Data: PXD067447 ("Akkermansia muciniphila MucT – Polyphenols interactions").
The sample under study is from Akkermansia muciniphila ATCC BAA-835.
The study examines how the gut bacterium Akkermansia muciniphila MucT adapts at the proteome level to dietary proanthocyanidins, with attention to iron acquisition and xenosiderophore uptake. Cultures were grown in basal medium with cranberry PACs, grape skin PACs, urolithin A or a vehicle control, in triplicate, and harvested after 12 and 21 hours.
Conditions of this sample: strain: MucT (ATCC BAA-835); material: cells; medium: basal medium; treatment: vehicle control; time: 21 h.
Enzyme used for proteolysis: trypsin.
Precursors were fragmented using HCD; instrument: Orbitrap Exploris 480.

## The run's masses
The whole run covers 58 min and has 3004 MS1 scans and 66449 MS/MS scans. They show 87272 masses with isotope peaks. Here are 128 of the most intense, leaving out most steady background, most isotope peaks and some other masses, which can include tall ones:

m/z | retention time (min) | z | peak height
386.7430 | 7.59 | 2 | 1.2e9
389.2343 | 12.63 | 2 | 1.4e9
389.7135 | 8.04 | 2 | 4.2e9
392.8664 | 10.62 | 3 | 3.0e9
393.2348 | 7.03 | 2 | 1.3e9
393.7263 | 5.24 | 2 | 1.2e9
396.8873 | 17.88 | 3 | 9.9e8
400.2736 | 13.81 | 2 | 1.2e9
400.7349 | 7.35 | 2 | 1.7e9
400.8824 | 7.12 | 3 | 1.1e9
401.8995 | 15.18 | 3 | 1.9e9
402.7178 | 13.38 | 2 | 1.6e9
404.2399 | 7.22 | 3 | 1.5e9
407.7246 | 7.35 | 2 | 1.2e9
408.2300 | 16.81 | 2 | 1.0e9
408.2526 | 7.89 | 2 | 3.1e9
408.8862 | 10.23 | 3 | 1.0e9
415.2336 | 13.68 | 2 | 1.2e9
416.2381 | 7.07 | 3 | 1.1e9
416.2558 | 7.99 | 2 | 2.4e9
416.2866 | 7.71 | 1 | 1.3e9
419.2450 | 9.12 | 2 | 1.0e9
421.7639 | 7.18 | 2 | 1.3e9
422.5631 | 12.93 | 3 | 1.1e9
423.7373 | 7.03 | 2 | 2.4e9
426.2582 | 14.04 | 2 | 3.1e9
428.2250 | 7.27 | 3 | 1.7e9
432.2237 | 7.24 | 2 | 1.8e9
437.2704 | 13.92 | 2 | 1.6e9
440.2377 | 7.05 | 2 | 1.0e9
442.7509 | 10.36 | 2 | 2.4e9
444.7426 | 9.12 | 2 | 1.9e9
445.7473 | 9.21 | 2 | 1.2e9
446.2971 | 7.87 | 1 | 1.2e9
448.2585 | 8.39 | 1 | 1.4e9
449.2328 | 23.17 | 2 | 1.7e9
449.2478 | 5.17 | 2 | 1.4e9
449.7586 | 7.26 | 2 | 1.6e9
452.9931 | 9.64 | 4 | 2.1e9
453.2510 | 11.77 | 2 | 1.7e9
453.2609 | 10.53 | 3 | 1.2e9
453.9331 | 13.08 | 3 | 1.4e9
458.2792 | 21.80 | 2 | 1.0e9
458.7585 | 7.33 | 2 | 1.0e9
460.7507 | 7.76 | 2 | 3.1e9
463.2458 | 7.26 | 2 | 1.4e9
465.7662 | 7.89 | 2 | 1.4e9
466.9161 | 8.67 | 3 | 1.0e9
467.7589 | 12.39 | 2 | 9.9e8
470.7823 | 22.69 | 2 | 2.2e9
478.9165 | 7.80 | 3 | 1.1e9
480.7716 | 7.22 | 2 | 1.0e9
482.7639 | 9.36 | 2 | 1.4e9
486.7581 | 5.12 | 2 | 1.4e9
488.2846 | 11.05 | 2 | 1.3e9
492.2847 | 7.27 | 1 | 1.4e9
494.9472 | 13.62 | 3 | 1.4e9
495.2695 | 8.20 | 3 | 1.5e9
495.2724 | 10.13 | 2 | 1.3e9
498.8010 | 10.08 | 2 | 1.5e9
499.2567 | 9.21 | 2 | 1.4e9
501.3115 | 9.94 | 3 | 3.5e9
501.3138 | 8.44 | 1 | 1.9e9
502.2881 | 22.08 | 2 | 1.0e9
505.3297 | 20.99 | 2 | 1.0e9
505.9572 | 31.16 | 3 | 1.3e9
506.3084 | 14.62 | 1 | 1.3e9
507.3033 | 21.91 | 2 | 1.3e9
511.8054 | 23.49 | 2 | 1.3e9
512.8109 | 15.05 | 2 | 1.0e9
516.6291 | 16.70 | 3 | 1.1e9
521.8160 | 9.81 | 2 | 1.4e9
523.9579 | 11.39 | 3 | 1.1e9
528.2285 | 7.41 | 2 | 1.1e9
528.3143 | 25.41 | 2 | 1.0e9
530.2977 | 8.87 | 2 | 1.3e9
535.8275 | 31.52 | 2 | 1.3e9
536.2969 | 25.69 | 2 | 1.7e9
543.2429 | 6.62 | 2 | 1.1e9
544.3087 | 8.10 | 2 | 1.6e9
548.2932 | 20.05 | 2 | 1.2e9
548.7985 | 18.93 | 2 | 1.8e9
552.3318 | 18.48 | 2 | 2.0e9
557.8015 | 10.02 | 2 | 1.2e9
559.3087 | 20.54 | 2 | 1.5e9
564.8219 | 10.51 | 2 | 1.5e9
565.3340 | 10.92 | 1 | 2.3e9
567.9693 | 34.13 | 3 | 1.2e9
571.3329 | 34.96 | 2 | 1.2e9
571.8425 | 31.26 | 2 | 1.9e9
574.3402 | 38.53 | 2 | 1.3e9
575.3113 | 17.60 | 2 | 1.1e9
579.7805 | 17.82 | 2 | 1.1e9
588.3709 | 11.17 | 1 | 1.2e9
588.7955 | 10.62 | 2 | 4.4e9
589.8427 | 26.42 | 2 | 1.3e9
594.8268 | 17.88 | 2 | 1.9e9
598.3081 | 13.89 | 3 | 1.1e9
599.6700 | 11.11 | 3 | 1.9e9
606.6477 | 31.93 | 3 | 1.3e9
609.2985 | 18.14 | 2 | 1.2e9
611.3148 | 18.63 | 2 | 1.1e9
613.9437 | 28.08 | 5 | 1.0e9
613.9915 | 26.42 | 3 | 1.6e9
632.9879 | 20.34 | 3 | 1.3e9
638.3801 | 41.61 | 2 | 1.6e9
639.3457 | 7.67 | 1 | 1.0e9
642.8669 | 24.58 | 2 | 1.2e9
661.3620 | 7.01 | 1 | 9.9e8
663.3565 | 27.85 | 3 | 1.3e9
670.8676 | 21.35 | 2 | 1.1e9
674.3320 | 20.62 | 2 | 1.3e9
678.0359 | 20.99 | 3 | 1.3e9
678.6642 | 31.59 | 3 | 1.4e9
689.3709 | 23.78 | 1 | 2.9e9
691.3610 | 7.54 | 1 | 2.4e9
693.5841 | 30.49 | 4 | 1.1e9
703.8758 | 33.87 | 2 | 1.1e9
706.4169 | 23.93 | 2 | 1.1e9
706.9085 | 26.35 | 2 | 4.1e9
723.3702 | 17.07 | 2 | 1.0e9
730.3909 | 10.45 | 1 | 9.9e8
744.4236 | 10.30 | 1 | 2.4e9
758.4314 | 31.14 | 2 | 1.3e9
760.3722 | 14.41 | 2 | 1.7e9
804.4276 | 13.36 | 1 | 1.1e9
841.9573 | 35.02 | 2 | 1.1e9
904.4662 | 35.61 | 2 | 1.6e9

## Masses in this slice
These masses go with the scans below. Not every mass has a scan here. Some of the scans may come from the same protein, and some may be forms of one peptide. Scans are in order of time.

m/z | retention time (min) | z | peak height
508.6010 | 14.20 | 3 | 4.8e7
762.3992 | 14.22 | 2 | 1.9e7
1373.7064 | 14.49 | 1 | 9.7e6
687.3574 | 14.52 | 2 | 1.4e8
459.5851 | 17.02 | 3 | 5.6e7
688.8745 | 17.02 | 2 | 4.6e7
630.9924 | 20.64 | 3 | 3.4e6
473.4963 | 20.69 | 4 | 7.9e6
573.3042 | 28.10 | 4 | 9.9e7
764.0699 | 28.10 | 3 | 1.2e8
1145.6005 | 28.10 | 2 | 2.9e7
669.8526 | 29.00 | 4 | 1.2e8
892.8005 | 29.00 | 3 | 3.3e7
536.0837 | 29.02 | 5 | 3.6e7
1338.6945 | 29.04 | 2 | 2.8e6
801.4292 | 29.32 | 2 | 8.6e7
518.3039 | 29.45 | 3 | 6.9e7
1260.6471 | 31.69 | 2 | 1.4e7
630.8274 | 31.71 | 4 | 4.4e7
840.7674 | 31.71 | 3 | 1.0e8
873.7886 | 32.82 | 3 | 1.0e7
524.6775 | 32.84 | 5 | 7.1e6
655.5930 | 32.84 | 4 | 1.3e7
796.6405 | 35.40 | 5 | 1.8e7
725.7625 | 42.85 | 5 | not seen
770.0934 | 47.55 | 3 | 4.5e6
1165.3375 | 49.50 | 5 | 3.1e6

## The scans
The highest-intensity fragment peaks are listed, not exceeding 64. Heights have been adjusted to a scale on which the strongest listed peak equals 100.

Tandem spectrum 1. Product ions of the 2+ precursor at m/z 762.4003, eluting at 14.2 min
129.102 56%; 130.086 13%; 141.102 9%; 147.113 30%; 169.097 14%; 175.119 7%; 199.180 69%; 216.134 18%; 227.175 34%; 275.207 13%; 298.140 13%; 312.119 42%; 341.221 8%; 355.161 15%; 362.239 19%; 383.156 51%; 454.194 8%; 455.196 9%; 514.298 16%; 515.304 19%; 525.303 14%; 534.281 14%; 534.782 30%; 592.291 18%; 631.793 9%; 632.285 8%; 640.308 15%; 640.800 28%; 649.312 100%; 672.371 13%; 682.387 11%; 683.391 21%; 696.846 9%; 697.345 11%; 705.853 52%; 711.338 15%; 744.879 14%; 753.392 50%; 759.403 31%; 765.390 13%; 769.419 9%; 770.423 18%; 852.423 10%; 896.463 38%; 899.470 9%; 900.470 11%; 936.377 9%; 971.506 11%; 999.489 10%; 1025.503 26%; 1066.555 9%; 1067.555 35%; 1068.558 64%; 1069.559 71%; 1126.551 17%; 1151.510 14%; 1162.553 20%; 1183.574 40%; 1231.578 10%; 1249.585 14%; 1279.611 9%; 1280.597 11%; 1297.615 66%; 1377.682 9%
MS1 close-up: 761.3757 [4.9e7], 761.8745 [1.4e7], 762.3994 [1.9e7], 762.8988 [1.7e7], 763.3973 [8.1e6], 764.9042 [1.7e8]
Call: LLNGTEHSFYSKK 0.99
From: Glycerol-3-phosphate acyltransferase (plsY, B2UQ95)
Annotation:
ion	m/z
y1-H2O	129.102
y1-NH3	130.086
y1	147.113
a2	199.180
int(SK)	216.134
b2	227.175
y2	275.207
b3	341.221
y3	362.239
y4	525.303
y10++	592.291
y11-H2O++	640.308
y11-NH3++	640.800
y11++	649.312
y5	672.371
y12-H2O++	696.846
y12-NH3++	697.345
y12++	705.853
parent-H2O++	753.392
y6	759.403
b7	765.390
b8	852.423
y7	896.463
b9	999.489
y8	1025.503
y9	1126.551
b10	1162.553
y10	1183.574
b11-H2O	1231.578
b11	1249.585
y11-H2O	1279.611
y11-NH3	1280.597
y11	1297.615
b12	1377.682

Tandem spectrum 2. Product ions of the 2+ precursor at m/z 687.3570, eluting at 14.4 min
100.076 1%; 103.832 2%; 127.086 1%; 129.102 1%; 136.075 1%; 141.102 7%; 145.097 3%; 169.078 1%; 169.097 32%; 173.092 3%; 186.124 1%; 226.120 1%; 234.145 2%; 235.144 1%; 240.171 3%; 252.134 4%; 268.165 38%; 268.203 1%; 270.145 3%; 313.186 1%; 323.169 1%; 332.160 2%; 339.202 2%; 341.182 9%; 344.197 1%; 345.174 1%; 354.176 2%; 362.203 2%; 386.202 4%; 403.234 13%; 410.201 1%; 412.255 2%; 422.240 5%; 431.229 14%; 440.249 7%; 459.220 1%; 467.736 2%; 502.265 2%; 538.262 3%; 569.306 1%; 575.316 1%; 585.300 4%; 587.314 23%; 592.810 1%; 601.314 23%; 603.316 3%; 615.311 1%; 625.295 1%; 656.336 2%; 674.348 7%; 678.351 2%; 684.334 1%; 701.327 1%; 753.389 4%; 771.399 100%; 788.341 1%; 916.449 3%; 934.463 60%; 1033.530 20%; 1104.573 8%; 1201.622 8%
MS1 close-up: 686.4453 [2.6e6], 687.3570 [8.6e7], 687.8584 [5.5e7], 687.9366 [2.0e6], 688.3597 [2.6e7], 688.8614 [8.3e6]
Call: ATPAVYPSPQQSK 0.99
From: Hyalurononglucosaminidase (Amuc_0052, B2ULA9)
Annotation:
ion	m/z
y1-H2O	129.102
Y immonium	136.075
int(PA-CO)	141.102
a2	145.097
int(PA)	169.097
b2	173.092
int(PQ)	226.120
y2	234.145
b3-H2O	252.134
int(PAV)	268.165
b3	270.145
a4	313.186
b4-H2O	323.169
b4	341.182
y3-H2O	344.197
y3-NH3	345.174
int(PQQ)	354.176
y3	362.203
y7++	386.202
int(PSPQ)	410.201
a5	412.255
b5-H2O	422.240
int(PAVY)	431.229
b5	440.249
y8-NH3++	459.220
y8++	467.736
int(PSPQQ)	538.262
y5-H2O	569.306
a6	575.316
b6-H2O	585.300
y5	587.314
y11++	601.314
b6	603.316
int(PAVYPS)	615.311
int(PSPQQS)	625.295
y6-H2O	656.336
y6	674.348
parent-H2O++	678.351
y7-H2O	753.389
y7	771.399
y8-H2O	916.449
y8	934.463
y9	1033.530
y10	1104.573
y11	1201.622

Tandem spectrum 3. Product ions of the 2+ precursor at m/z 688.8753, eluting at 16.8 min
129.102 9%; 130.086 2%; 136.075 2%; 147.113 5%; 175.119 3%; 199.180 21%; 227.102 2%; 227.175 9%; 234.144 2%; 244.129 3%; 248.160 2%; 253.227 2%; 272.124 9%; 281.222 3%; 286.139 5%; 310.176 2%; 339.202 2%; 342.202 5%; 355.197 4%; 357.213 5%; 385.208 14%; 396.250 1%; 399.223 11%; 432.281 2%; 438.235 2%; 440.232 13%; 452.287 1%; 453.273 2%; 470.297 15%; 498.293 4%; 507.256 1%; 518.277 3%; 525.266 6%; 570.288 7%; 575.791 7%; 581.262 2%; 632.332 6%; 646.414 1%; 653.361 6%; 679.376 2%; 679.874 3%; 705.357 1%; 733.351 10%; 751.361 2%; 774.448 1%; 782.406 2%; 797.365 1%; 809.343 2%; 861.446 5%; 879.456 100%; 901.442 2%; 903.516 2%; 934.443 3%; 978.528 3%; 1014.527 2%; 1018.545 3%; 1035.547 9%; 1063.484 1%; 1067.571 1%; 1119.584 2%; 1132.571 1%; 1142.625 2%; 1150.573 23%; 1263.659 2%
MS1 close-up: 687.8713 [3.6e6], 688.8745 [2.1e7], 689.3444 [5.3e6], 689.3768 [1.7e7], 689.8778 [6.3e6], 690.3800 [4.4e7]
Call: LLDGVPEKSGAYK 0.99
From: Hyalurononglucosaminidase (Amuc_0052, B2ULA9)
Annotation:
ion	m/z
y1-H2O	129.102
y1-NH3	130.086
Y immonium	136.075
y1	147.113
a2	199.180
int(PE)	227.102
b2	227.175
int(DGV)	272.124
int(LDG)	286.139
y2	310.176
b3	342.202
int(PEK)	355.197
int(LDGV)	385.208
b4	399.223
y4	438.235
y8++	440.232
a5	470.297
b5	498.293
y5-H2O	507.256
y10++	518.277
y5	525.266
int(PEKSGA)	570.288
y11++	575.791
y12++	632.332
y6	653.361
parent-H2O++	679.874
y7	782.406
y8-H2O	861.446
y8	879.456
y9	978.528
y10	1035.547
b11	1067.571
y11-H2O	1132.571
y11	1150.573
y12	1263.659
Looks chimeric with: SGNTDEQTIALTK (2+, m/z 689.34): y2 248.160, y4 432.281, y6 646.414, y8 903.516, y9 1018.545, y10 1119.584

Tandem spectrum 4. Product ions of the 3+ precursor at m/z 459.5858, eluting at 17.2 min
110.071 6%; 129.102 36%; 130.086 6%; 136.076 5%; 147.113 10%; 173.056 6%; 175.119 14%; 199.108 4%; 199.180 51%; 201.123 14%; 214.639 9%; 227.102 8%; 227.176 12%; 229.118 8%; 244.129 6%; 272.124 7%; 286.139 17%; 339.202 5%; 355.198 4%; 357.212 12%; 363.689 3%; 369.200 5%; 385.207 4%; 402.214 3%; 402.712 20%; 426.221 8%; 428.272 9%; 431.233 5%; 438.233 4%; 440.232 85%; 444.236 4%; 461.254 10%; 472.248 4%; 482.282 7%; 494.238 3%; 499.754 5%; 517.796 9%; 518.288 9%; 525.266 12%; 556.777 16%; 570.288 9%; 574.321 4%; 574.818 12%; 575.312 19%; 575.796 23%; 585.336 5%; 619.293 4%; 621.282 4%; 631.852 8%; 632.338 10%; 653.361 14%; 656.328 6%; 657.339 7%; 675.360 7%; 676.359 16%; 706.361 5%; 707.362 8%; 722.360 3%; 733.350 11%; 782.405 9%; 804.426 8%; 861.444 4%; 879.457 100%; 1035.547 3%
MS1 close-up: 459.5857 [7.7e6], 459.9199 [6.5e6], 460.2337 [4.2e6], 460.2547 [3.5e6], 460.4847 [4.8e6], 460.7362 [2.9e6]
Same neutral mass as scan 3, at another charge and at about the same time. The peaks in common include scan 3's y5, y6, y7, y8, y8++, y10, y11++ and y12++.
Call: LLDGVPEKSGAYK 0.99
From: Hyalurononglucosaminidase (Amuc_0052, B2ULA9)
Annotation:
ion	m/z
y1-H2O	129.102
y1-NH3	130.086
Y immonium	136.076
y1	147.113
int(DG)	173.056
int(PE-CO)	199.108
a2	199.180
int(LD-CO)	201.123
int(PE)	227.102
b2	227.176
int(LD)	229.118
int(DGV)	272.124
int(LDG)	286.139
int(PEK)	355.198
int(LDGV)	385.207
y4	438.233
y8++	440.232
b9-H2O++	461.254
y5	525.266
int(PEKSGA)	570.288
y11++	575.796
y12++	632.338
y6	653.361
y7	782.405
y8-H2O	861.444
y8	879.457
y10	1035.547
Looks chimeric with: RVSELHEFNPM(ox)LGHR (4+, m/z 460.23): y1 175.119, y3 369.200, b4 472.248, y4 482.282, b5 585.336

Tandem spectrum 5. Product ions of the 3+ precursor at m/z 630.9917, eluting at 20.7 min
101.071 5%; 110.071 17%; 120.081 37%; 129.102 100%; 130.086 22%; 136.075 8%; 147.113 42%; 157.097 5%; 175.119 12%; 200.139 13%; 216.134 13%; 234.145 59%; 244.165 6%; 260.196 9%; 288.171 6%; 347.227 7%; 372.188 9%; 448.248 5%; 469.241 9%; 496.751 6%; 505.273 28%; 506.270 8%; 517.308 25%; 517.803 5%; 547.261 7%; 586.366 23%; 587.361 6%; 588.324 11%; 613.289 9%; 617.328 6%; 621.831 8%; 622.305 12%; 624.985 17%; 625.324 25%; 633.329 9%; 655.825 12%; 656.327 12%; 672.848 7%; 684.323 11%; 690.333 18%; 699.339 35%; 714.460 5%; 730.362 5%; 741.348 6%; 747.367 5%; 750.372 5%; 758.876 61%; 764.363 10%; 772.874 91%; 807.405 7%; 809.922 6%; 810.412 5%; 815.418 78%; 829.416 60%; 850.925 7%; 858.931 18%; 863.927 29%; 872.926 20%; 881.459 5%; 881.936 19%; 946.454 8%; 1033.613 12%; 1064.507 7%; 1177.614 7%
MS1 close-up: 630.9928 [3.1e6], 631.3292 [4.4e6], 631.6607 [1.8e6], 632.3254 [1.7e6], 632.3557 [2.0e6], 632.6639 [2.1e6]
Call: FNREHPRPFESFISK 0.99
From: Polysaccharide pyruvyl transferase domain-containing protein (Amuc_2095, B2UPM6)
Annotation:
ion	m/z
H immonium	110.071
F immonium	120.081
y1-H2O	129.102
y1-NH3	130.086
y1	147.113
y2-H2O	216.134
y2	234.145
y3	347.227
b7++	469.241
b4	547.261
parent-H2O+++	624.985
parent-NH3+++	625.324
b10++	655.825
a5	656.327
y11++	672.848
b5	684.323
b11-H2O++	690.333
b11++	699.339
b12-NH3++	764.363
b12++	772.874
y13++	815.418
b13++	829.416
b14-H2O++	863.927
b14++	872.926

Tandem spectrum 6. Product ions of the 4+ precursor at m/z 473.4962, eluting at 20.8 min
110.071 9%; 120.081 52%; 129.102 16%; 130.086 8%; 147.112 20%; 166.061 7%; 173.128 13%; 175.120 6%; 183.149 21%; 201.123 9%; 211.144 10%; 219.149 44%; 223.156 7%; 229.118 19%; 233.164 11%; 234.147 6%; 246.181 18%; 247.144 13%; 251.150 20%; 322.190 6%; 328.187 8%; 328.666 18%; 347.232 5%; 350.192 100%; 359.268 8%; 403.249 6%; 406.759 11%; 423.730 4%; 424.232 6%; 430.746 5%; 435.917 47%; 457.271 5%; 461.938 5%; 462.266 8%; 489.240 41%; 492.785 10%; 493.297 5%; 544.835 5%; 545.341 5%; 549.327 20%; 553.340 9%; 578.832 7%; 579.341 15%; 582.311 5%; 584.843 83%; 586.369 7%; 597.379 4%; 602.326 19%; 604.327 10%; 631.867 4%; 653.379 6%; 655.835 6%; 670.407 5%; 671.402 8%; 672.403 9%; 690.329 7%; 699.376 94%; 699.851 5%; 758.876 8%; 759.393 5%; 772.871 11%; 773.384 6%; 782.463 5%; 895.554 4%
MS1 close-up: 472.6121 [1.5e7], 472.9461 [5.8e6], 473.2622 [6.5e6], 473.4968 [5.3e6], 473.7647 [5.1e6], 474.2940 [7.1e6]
Same neutral mass as scan 5, at another charge and at about the same time. Shared peaks include scan 5's b10++, b12++, y1, y2 and y3.
Call: FNREHPRPFESFISK 0.90
From: Polysaccharide pyruvyl transferase domain-containing protein (Amuc_2095, B2UPM6)
Annotation:
ion	m/z
H immonium	110.071
F immonium	120.081
y1-H2O	129.102
y1-NH3	130.086
y1	147.112
y2	234.147
y3	347.232
y10++	604.327
b10++	655.835
b11-H2O++	690.329
b12++	772.871

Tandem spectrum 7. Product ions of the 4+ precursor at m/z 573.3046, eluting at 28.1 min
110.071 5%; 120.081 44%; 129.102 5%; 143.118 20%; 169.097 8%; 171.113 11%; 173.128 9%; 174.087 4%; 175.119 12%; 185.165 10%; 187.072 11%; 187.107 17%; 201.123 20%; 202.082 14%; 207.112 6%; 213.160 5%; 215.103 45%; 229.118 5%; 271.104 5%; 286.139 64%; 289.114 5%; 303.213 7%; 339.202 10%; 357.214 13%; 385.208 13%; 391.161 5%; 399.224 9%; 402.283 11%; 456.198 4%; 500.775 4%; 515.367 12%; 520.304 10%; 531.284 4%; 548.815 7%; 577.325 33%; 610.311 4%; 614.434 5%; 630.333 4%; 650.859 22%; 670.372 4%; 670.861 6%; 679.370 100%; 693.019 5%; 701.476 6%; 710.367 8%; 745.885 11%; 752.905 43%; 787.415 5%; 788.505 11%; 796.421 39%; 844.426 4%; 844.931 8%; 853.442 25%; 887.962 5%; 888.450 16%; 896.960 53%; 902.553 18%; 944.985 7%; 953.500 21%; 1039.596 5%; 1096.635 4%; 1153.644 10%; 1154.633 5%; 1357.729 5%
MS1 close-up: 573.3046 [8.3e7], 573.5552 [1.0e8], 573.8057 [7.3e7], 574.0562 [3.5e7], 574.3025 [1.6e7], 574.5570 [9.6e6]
Call: VDAVLSNSFGFGGHNSSVIVKR 0.99
From: 3-oxoacyl-[acyl-carrier-protein] synthase 2 (Amuc_1327, B2UKM8)
Annotation:
ion	m/z
H immonium	110.071
F immonium	120.081
int(AV-CO)	143.118
int(AV)	171.113
int(LS-CO)	173.128
int(SN-CO)	174.087
y1	175.119
int(VL-CO)	185.165
int(DA)	187.072
a2	187.107
int(LS)	201.123
int(SN)	202.082
int(VL)	213.160
b2	215.103
int(SNS-H2O)	271.104
b3	286.139
int(SNS)	289.114
y2	303.213
a4	357.214
b4	385.208
int(DAVL)	399.224
y3	402.283
y4	515.367
y9++	520.304
y15+++	531.284
y10++	548.815
y11++	577.325
y5	614.434
y12++	650.859
y13-H2O++	670.372
y13-NH3++	670.861
y13++	679.370
y14++	752.905
y15-H2O++	787.415
y7	788.505
y15++	796.421
y16-NH3++	844.931
y16++	853.442
y17-H2O++	887.962
y17-NH3++	888.450
y17++	896.960
y18-NH3++	944.985
y18++	953.500
y9	1039.596
y11	1153.644
y13	1357.729

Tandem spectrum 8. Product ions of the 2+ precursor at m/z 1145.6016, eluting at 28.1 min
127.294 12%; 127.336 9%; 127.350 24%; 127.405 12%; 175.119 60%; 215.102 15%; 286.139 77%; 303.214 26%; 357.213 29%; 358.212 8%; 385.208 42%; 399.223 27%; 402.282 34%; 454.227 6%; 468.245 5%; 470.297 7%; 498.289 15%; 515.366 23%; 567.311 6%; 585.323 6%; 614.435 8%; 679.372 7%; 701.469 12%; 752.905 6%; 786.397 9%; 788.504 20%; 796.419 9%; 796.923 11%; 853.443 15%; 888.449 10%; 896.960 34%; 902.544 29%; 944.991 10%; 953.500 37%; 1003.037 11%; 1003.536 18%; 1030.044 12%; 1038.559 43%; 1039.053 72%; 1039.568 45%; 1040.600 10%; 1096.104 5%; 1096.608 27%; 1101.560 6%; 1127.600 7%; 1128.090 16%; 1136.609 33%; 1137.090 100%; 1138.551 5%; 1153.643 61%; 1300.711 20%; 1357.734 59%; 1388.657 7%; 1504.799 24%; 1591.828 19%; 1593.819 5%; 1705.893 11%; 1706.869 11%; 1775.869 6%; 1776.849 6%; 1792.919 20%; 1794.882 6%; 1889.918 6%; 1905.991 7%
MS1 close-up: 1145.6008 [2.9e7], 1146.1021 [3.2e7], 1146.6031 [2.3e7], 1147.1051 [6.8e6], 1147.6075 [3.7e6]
Same neutral mass as scan 7, at another charge and at about the same time. The peaks in common include scan 7's y11, y13, y13++, y14++, y15++, y16++, y17++ and y18++.
Call: VDAVLSNSFGFGGHNSSVIVKR 0.99
From: 3-oxoacyl-[acyl-carrier-protein] synthase 2 (Amuc_1327, B2UKM8)
Annotation:
ion	m/z
y1	175.119
b2	215.102
b3	286.139
y2	303.214
a4	357.213
b4	385.208
int(DAVL)	399.223
y3	402.282
a5	470.297
b5	498.289
y4	515.366
b6-H2O	567.311
b6	585.323
y5	614.435
y13++	679.372
y6	701.469
y14++	752.905
b8	786.397
y7	788.504
y15++	796.419
y15++ M+1	796.923
y16++	853.443
y17-NH3++	888.449
y17++	896.960
y8	902.544
y18-NH3++	944.991
y18++	953.500
y19++	1003.037
y19++ M+1	1003.536
y20-NH3++	1030.044
y20++	1038.559
y20++ M+1	1039.053
parent-NH3++	1137.090
y11	1153.643
y12	1300.711
y13	1357.734
b14	1388.657
y14	1504.799
y15	1591.828
y16	1705.893
y17	1792.919
y18	1905.991

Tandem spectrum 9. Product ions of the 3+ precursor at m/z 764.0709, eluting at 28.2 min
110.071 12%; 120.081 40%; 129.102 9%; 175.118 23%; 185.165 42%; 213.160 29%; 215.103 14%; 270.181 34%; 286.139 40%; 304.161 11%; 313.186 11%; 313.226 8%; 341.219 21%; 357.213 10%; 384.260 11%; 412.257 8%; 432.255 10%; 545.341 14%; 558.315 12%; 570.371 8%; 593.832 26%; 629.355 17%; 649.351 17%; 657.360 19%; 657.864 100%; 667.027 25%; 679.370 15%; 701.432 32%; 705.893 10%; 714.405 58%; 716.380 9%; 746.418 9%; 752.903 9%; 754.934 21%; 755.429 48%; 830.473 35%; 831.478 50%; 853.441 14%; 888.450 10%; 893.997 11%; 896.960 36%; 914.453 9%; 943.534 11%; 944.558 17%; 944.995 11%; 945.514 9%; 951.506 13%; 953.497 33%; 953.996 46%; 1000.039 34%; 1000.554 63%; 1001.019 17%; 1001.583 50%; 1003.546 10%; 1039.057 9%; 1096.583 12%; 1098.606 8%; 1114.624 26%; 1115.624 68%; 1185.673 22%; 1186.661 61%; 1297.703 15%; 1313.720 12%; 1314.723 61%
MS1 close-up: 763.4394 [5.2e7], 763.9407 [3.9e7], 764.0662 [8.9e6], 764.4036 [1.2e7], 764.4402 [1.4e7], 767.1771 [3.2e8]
Same neutral mass as scan 7, at another charge and at about the same time. Recurring here: that scan's b2, b3, y1, y13++, y14++, y16++, y17++ and y18++.
Call: VDAVLSNSFGFGGHNSSVIVKR 0.90
From: 3-oxoacyl-[acyl-carrier-protein] synthase 2 (Amuc_1327, B2UKM8)
Annotation:
ion	m/z
H immonium	110.071
F immonium	120.081
y1	175.118
b2	215.103
b3	286.139
y13++	679.370
y14++	752.903
y16++	853.441
y17-NH3++	888.450
y17++	896.960
y18++	953.497
y18++ M+1	953.996
Looks chimeric with: VLGAANGIEGVLKER (2+, m/z 763.44): b2 213.160, b3 270.181, y2 304.161, b4 341.219, b5 412.257, y3 432.255, y4 545.341, y6 701.432, y7 830.473, y10 1114.624, y13 1313.720

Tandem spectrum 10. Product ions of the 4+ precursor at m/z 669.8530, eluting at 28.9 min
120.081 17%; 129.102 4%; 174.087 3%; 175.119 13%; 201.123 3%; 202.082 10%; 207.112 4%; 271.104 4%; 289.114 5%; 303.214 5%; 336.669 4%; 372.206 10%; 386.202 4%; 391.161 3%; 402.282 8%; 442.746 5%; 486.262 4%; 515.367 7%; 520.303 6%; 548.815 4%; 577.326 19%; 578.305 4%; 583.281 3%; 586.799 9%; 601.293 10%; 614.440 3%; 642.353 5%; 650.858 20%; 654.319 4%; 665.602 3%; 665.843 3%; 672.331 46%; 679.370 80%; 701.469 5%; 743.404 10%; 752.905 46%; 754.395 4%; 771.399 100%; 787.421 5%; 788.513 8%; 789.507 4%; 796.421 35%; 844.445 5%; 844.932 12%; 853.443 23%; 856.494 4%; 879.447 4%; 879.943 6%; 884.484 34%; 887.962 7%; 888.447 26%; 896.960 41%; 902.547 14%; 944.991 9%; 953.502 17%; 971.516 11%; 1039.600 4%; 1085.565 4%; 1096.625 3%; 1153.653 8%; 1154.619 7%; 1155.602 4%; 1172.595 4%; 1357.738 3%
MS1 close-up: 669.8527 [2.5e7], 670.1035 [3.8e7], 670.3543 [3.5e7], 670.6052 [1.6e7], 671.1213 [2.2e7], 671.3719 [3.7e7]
Relative to scan 9, the neutral mass is about 386.19 Da heavier. Shared peaks include scan 9's y1, y13++, y14++, y16++, y17++ and y18++. Shifted by that mass: scan 9's b2 to 601.293 (b5 here), b3 to 672.331 (b6 here).
Call: ETRVDAVLSNSFGFGGHNSSVIVKR 0.99
From: 3-oxoacyl-[acyl-carrier-protein] synthase 2 (Amuc_1327, B2UKM8)
Annotation:
ion	m/z
F immonium	120.081
int(SN-CO)	174.087
y1	175.119
int(LS)	201.123
int(SN)	202.082
int(SNS-H2O)	271.104
int(SNS)	289.114
y2	303.214
b6++	336.669
b7++	386.202
y3	402.282
b8++	442.746
b4	486.262
y4	515.367
y9++	520.303
y10++	548.815
y11++	577.326
b5-H2O	583.281
b11++	586.799
b5	601.293
y5	614.440
y12-NH3++	642.353
y12++	650.858
b6-H2O	654.319
parent-NH3++++	665.602
b6	672.331
y13++	679.370
y6	701.469
a7	743.404
y14++	752.905
b7	771.399
y15-H2O++	787.421
y15++	796.421
y16-H2O++	844.445
y16-NH3++	844.932
y16++	853.443
a8	856.494
b8	884.484
y17-H2O++	887.962
y17-NH3++	888.447
y17++	896.960
y8	902.547
y18-NH3++	944.991
y18++	953.502
b9	971.516
y9	1039.600
b10	1085.565
y10	1096.625
y11	1153.653
b11	1172.595
y13	1357.738

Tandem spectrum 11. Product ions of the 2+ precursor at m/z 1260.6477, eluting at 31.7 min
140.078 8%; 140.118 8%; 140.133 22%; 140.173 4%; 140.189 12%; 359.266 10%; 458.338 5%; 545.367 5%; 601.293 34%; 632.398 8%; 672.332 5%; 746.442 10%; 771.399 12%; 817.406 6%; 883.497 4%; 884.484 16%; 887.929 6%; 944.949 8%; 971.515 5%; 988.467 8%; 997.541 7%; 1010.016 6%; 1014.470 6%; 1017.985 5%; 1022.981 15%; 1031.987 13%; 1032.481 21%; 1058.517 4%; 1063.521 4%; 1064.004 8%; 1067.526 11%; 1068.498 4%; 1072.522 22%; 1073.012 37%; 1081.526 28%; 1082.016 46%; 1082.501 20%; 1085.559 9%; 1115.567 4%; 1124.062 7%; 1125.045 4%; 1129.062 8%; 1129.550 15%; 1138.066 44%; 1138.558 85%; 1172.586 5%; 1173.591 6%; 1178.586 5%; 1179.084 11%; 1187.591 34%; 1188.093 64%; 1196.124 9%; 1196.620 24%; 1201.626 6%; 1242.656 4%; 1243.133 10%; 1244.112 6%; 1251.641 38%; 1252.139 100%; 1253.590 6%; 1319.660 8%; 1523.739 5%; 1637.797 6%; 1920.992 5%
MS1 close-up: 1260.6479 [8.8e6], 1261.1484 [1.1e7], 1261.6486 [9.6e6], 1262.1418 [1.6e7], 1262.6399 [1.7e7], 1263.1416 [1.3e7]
Compared with scan 10, the neutral mass is about 156.10 Da lighter. Shared peaks include that scan's b5, b6, b7, b8, b9, b10 and b11. Shifted by that mass: scan 10's y4 to 359.266 (y3 here), y5 to 458.338 (y4 here), y6 to 545.367 (y5 here), y8 to 746.442 (y7 here), y9 to 883.497 (y8 here).
Call: ETRVDAVLSNSFGFGGHNSSVIVK 0.99
From: 3-oxoacyl-[acyl-carrier-protein] synthase 2 (Amuc_1327, B2UKM8)
Annotation:
ion	m/z
y3	359.266
y4	458.338
y5	545.367
b5	601.293
y6	632.398
b6	672.332
y7	746.442
b7	771.399
y8	883.497
b8	884.484
b17++	887.929
b18++	944.949
b9	971.515
b19++	988.467
y10	997.541
b20-H2O++	1022.981
b20++	1031.987
b20++ M+1	1032.481
b21-H2O++	1072.522
b21-NH3++	1073.012
b21++	1081.526
b10	1085.559
b22-H2O++	1129.062
b22-NH3++	1129.550
b22++	1138.066
b22++ M+1	1138.558
b11	1172.586
b11 M+1	1173.591
b23-H2O++	1178.586
b23-NH3++	1179.084
b23++	1187.591
b23++ M+1	1188.093
y23++	1196.124
y23++ M+1	1196.620
y12	1201.626
parent-H2O++	1251.641
parent-NH3++	1252.139
b12	1319.660
b14	1523.739
b16	1637.797

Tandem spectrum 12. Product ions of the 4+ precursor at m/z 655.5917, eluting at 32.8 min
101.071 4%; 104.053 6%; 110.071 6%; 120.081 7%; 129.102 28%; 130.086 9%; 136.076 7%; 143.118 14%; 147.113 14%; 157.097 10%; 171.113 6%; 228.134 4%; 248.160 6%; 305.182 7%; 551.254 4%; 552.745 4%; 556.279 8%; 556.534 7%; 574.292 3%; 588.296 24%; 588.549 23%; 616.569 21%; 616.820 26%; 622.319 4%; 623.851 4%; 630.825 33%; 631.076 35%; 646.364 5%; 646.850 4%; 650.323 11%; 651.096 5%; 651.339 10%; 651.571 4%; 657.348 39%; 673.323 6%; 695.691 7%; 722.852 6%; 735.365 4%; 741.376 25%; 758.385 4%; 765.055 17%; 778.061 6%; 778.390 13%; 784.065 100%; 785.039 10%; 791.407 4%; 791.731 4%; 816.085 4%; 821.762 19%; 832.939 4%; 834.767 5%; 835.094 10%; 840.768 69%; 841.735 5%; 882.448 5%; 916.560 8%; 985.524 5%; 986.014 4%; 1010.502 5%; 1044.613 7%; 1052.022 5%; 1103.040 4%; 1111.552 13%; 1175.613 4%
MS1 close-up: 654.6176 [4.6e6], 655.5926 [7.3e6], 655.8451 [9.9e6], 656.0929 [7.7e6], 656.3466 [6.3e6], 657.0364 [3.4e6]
Call: VGIGAHDERGAFYAMQTLRQLGTK 0.99
From: Hyalurononglucosaminidase (Amuc_0052, B2ULA9)
Annotation:
ion	m/z
Q immonium	101.071
M immonium	104.053
H immonium	110.071
F immonium	120.081
a2	129.102
y1-NH3	130.086
Y immonium	136.076
int(GI-CO)	143.118
y1	147.113
b2	157.097
int(GI)	171.113
int(GIG)	228.134
y2	248.160
y3	305.182
y21++++	588.296
y21++++ M+1	588.549
y22++++	616.569
y22++++ M+1	616.820
y11++	623.851
y23++++	630.825
y23++++ M+1	631.076
b7	650.323
parent-H2O++++	651.096
parent-NH3++++	651.339
y17+++	657.348
y18+++	695.691
b14++	722.852
y19+++	741.376
y20+++	765.055
y21+++	784.065
b22+++	791.407
y22+++	821.762
y23+++	840.768
y8	916.560
y17++	985.524
y9	1044.613
y19-NH3++	1103.040
y19++	1111.552

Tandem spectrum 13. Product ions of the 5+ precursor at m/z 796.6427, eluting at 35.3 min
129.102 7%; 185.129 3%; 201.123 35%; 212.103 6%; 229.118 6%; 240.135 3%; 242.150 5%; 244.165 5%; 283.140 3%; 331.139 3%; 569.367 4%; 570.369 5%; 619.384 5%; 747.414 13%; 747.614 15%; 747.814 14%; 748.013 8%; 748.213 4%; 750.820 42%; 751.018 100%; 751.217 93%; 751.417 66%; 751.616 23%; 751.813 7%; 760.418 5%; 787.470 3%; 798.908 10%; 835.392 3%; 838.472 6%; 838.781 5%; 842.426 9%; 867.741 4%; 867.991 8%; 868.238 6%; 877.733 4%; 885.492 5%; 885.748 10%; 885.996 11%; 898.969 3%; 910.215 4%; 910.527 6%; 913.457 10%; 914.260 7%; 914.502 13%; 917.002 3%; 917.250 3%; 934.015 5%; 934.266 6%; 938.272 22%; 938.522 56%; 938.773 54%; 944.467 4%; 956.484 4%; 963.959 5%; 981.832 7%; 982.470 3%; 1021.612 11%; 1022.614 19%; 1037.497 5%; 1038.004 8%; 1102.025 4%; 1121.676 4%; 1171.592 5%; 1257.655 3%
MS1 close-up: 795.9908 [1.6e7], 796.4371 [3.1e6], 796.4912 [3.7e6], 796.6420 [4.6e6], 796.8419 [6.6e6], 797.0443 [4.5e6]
Call: not identified

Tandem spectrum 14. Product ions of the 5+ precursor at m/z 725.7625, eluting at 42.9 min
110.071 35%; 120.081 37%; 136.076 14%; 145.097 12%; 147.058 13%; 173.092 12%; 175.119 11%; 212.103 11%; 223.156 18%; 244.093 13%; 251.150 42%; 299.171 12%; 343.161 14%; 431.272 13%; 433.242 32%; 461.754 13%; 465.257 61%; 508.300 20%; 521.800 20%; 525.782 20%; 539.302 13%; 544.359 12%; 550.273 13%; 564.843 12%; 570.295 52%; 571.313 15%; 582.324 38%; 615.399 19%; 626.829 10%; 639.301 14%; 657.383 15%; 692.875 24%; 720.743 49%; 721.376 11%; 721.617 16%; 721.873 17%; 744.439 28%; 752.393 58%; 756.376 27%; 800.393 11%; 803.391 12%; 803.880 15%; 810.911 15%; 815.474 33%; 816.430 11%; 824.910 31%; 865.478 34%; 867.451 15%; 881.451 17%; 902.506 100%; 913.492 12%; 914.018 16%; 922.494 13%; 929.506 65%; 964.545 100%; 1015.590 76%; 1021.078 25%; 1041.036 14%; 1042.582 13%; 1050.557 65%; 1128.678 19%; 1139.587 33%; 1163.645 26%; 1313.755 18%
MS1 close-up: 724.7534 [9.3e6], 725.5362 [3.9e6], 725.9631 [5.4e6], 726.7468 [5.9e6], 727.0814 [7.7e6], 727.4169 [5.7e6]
Call: not identified

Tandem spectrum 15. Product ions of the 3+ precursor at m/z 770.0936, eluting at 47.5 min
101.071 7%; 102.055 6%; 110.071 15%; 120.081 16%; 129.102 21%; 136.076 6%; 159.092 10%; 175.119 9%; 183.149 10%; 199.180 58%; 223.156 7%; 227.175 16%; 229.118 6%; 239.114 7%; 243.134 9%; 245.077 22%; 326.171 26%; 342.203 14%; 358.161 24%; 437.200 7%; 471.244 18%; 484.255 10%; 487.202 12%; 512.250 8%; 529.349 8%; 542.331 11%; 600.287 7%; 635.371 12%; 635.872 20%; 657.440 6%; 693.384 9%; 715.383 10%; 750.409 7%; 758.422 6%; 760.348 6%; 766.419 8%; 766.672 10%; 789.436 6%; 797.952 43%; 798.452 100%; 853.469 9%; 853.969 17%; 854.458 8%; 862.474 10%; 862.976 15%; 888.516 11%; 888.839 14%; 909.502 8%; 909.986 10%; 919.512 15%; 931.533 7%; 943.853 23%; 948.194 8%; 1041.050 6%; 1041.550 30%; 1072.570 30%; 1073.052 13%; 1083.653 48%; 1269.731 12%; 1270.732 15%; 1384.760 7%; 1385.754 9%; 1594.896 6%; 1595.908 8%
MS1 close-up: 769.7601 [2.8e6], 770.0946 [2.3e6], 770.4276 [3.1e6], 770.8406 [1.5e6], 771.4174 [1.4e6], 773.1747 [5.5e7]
Call: no confident match

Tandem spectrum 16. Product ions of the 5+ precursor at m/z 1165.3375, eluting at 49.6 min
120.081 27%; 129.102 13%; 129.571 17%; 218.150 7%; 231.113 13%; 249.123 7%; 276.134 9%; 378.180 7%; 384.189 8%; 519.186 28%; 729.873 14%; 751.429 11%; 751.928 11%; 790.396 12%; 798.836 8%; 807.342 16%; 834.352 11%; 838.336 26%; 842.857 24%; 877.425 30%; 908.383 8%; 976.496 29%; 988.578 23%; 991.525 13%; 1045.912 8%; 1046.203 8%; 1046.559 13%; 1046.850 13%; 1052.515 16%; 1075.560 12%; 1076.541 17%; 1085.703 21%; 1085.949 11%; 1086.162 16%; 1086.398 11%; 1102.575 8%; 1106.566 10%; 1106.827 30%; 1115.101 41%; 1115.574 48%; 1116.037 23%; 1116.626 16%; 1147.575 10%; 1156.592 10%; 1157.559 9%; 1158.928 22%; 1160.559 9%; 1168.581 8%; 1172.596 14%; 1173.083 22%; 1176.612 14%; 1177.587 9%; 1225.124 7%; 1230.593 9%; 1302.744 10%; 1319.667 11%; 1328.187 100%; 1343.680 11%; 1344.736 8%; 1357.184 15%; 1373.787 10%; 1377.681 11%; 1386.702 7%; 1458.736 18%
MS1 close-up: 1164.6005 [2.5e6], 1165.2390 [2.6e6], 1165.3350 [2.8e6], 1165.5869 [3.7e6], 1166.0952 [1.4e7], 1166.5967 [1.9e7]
Call: unknown

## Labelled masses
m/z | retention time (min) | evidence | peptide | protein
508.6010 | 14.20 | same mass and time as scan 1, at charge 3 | LLNGTEHSFYSKK | plsY
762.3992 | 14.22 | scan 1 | LLNGTEHSFYSKK | plsY
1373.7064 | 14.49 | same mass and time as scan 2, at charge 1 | ATPAVYPSPQQSK | Hyalurononglucosaminidase (B2ULA9)
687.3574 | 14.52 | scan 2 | ATPAVYPSPQQSK | Hyalurononglucosaminidase (B2ULA9)
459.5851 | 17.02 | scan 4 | LLDGVPEKSGAYK | Hyalurononglucosaminidase (B2ULA9)
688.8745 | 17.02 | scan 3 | LLDGVPEKSGAYK | Hyalurononglucosaminidase (B2ULA9)
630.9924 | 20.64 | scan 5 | FNREHPRPFESFISK | Polysaccharide pyruvyl transferase domain-containing protein (B2UPM6)
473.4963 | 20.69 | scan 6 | FNREHPRPFESFISK | Polysaccharide pyruvyl transferase domain-containing protein (B2UPM6)
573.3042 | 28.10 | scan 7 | VDAVLSNSFGFGGHNSSVIVKR | 3-oxoacyl-[acyl-carrier-protein] synthase 2 (B2UKM8)
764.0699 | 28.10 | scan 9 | VDAVLSNSFGFGGHNSSVIVKR | 3-oxoacyl-[acyl-carrier-protein] synthase 2 (B2UKM8)
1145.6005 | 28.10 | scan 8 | VDAVLSNSFGFGGHNSSVIVKR | 3-oxoacyl-[acyl-carrier-protein] synthase 2 (B2UKM8)
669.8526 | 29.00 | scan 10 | ETRVDAVLSNSFGFGGHNSSVIVKR | 3-oxoacyl-[acyl-carrier-protein] synthase 2 (B2UKM8)
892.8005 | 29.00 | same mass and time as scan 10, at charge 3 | ETRVDAVLSNSFGFGGHNSSVIVKR | 3-oxoacyl-[acyl-carrier-protein] synthase 2 (B2UKM8)
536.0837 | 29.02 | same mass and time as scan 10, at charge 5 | ETRVDAVLSNSFGFGGHNSSVIVKR | 3-oxoacyl-[acyl-carrier-protein] synthase 2 (B2UKM8)
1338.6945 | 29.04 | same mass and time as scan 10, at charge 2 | ETRVDAVLSNSFGFGGHNSSVIVKR | 3-oxoacyl-[acyl-carrier-protein] synthase 2 (B2UKM8)
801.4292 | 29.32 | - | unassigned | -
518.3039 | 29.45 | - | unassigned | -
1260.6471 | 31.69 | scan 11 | ETRVDAVLSNSFGFGGHNSSVIVK | 3-oxoacyl-[acyl-carrier-protein] synthase 2 (B2UKM8)
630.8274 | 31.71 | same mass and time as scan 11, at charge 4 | ETRVDAVLSNSFGFGGHNSSVIVK | 3-oxoacyl-[acyl-carrier-protein] synthase 2 (B2UKM8)
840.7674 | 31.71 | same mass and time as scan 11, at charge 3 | ETRVDAVLSNSFGFGGHNSSVIVK | 3-oxoacyl-[acyl-carrier-protein] synthase 2 (B2UKM8)
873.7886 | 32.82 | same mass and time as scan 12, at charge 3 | VGIGAHDERGAFYAMQTLRQLGTK | Hyalurononglucosaminidase (B2ULA9)
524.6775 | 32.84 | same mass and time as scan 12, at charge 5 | VGIGAHDERGAFYAMQTLRQLGTK | Hyalurononglucosaminidase (B2ULA9)
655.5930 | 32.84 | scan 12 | VGIGAHDERGAFYAMQTLRQLGTK | Hyalurononglucosaminidase (B2ULA9)
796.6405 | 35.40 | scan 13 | unassigned | -
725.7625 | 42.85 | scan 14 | unassigned | -
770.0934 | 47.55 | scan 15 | unassigned | -
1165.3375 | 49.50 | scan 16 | unassigned | -

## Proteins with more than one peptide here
- Scans 2, 3, 4 and 12: 3 peptides of Hyalurononglucosaminidase (Amuc_0052, B2ULA9). These scans cover residues 24-36, 62-74 and 83-106 of its 953 residues.
- Scans 7, 8, 9, 10 and 11: 3 peptides of 3-oxoacyl-[acyl-carrier-protein] synthase 2 (Amuc_1327, B2UKM8). These scans cover residues 389-413 of its 415 residues.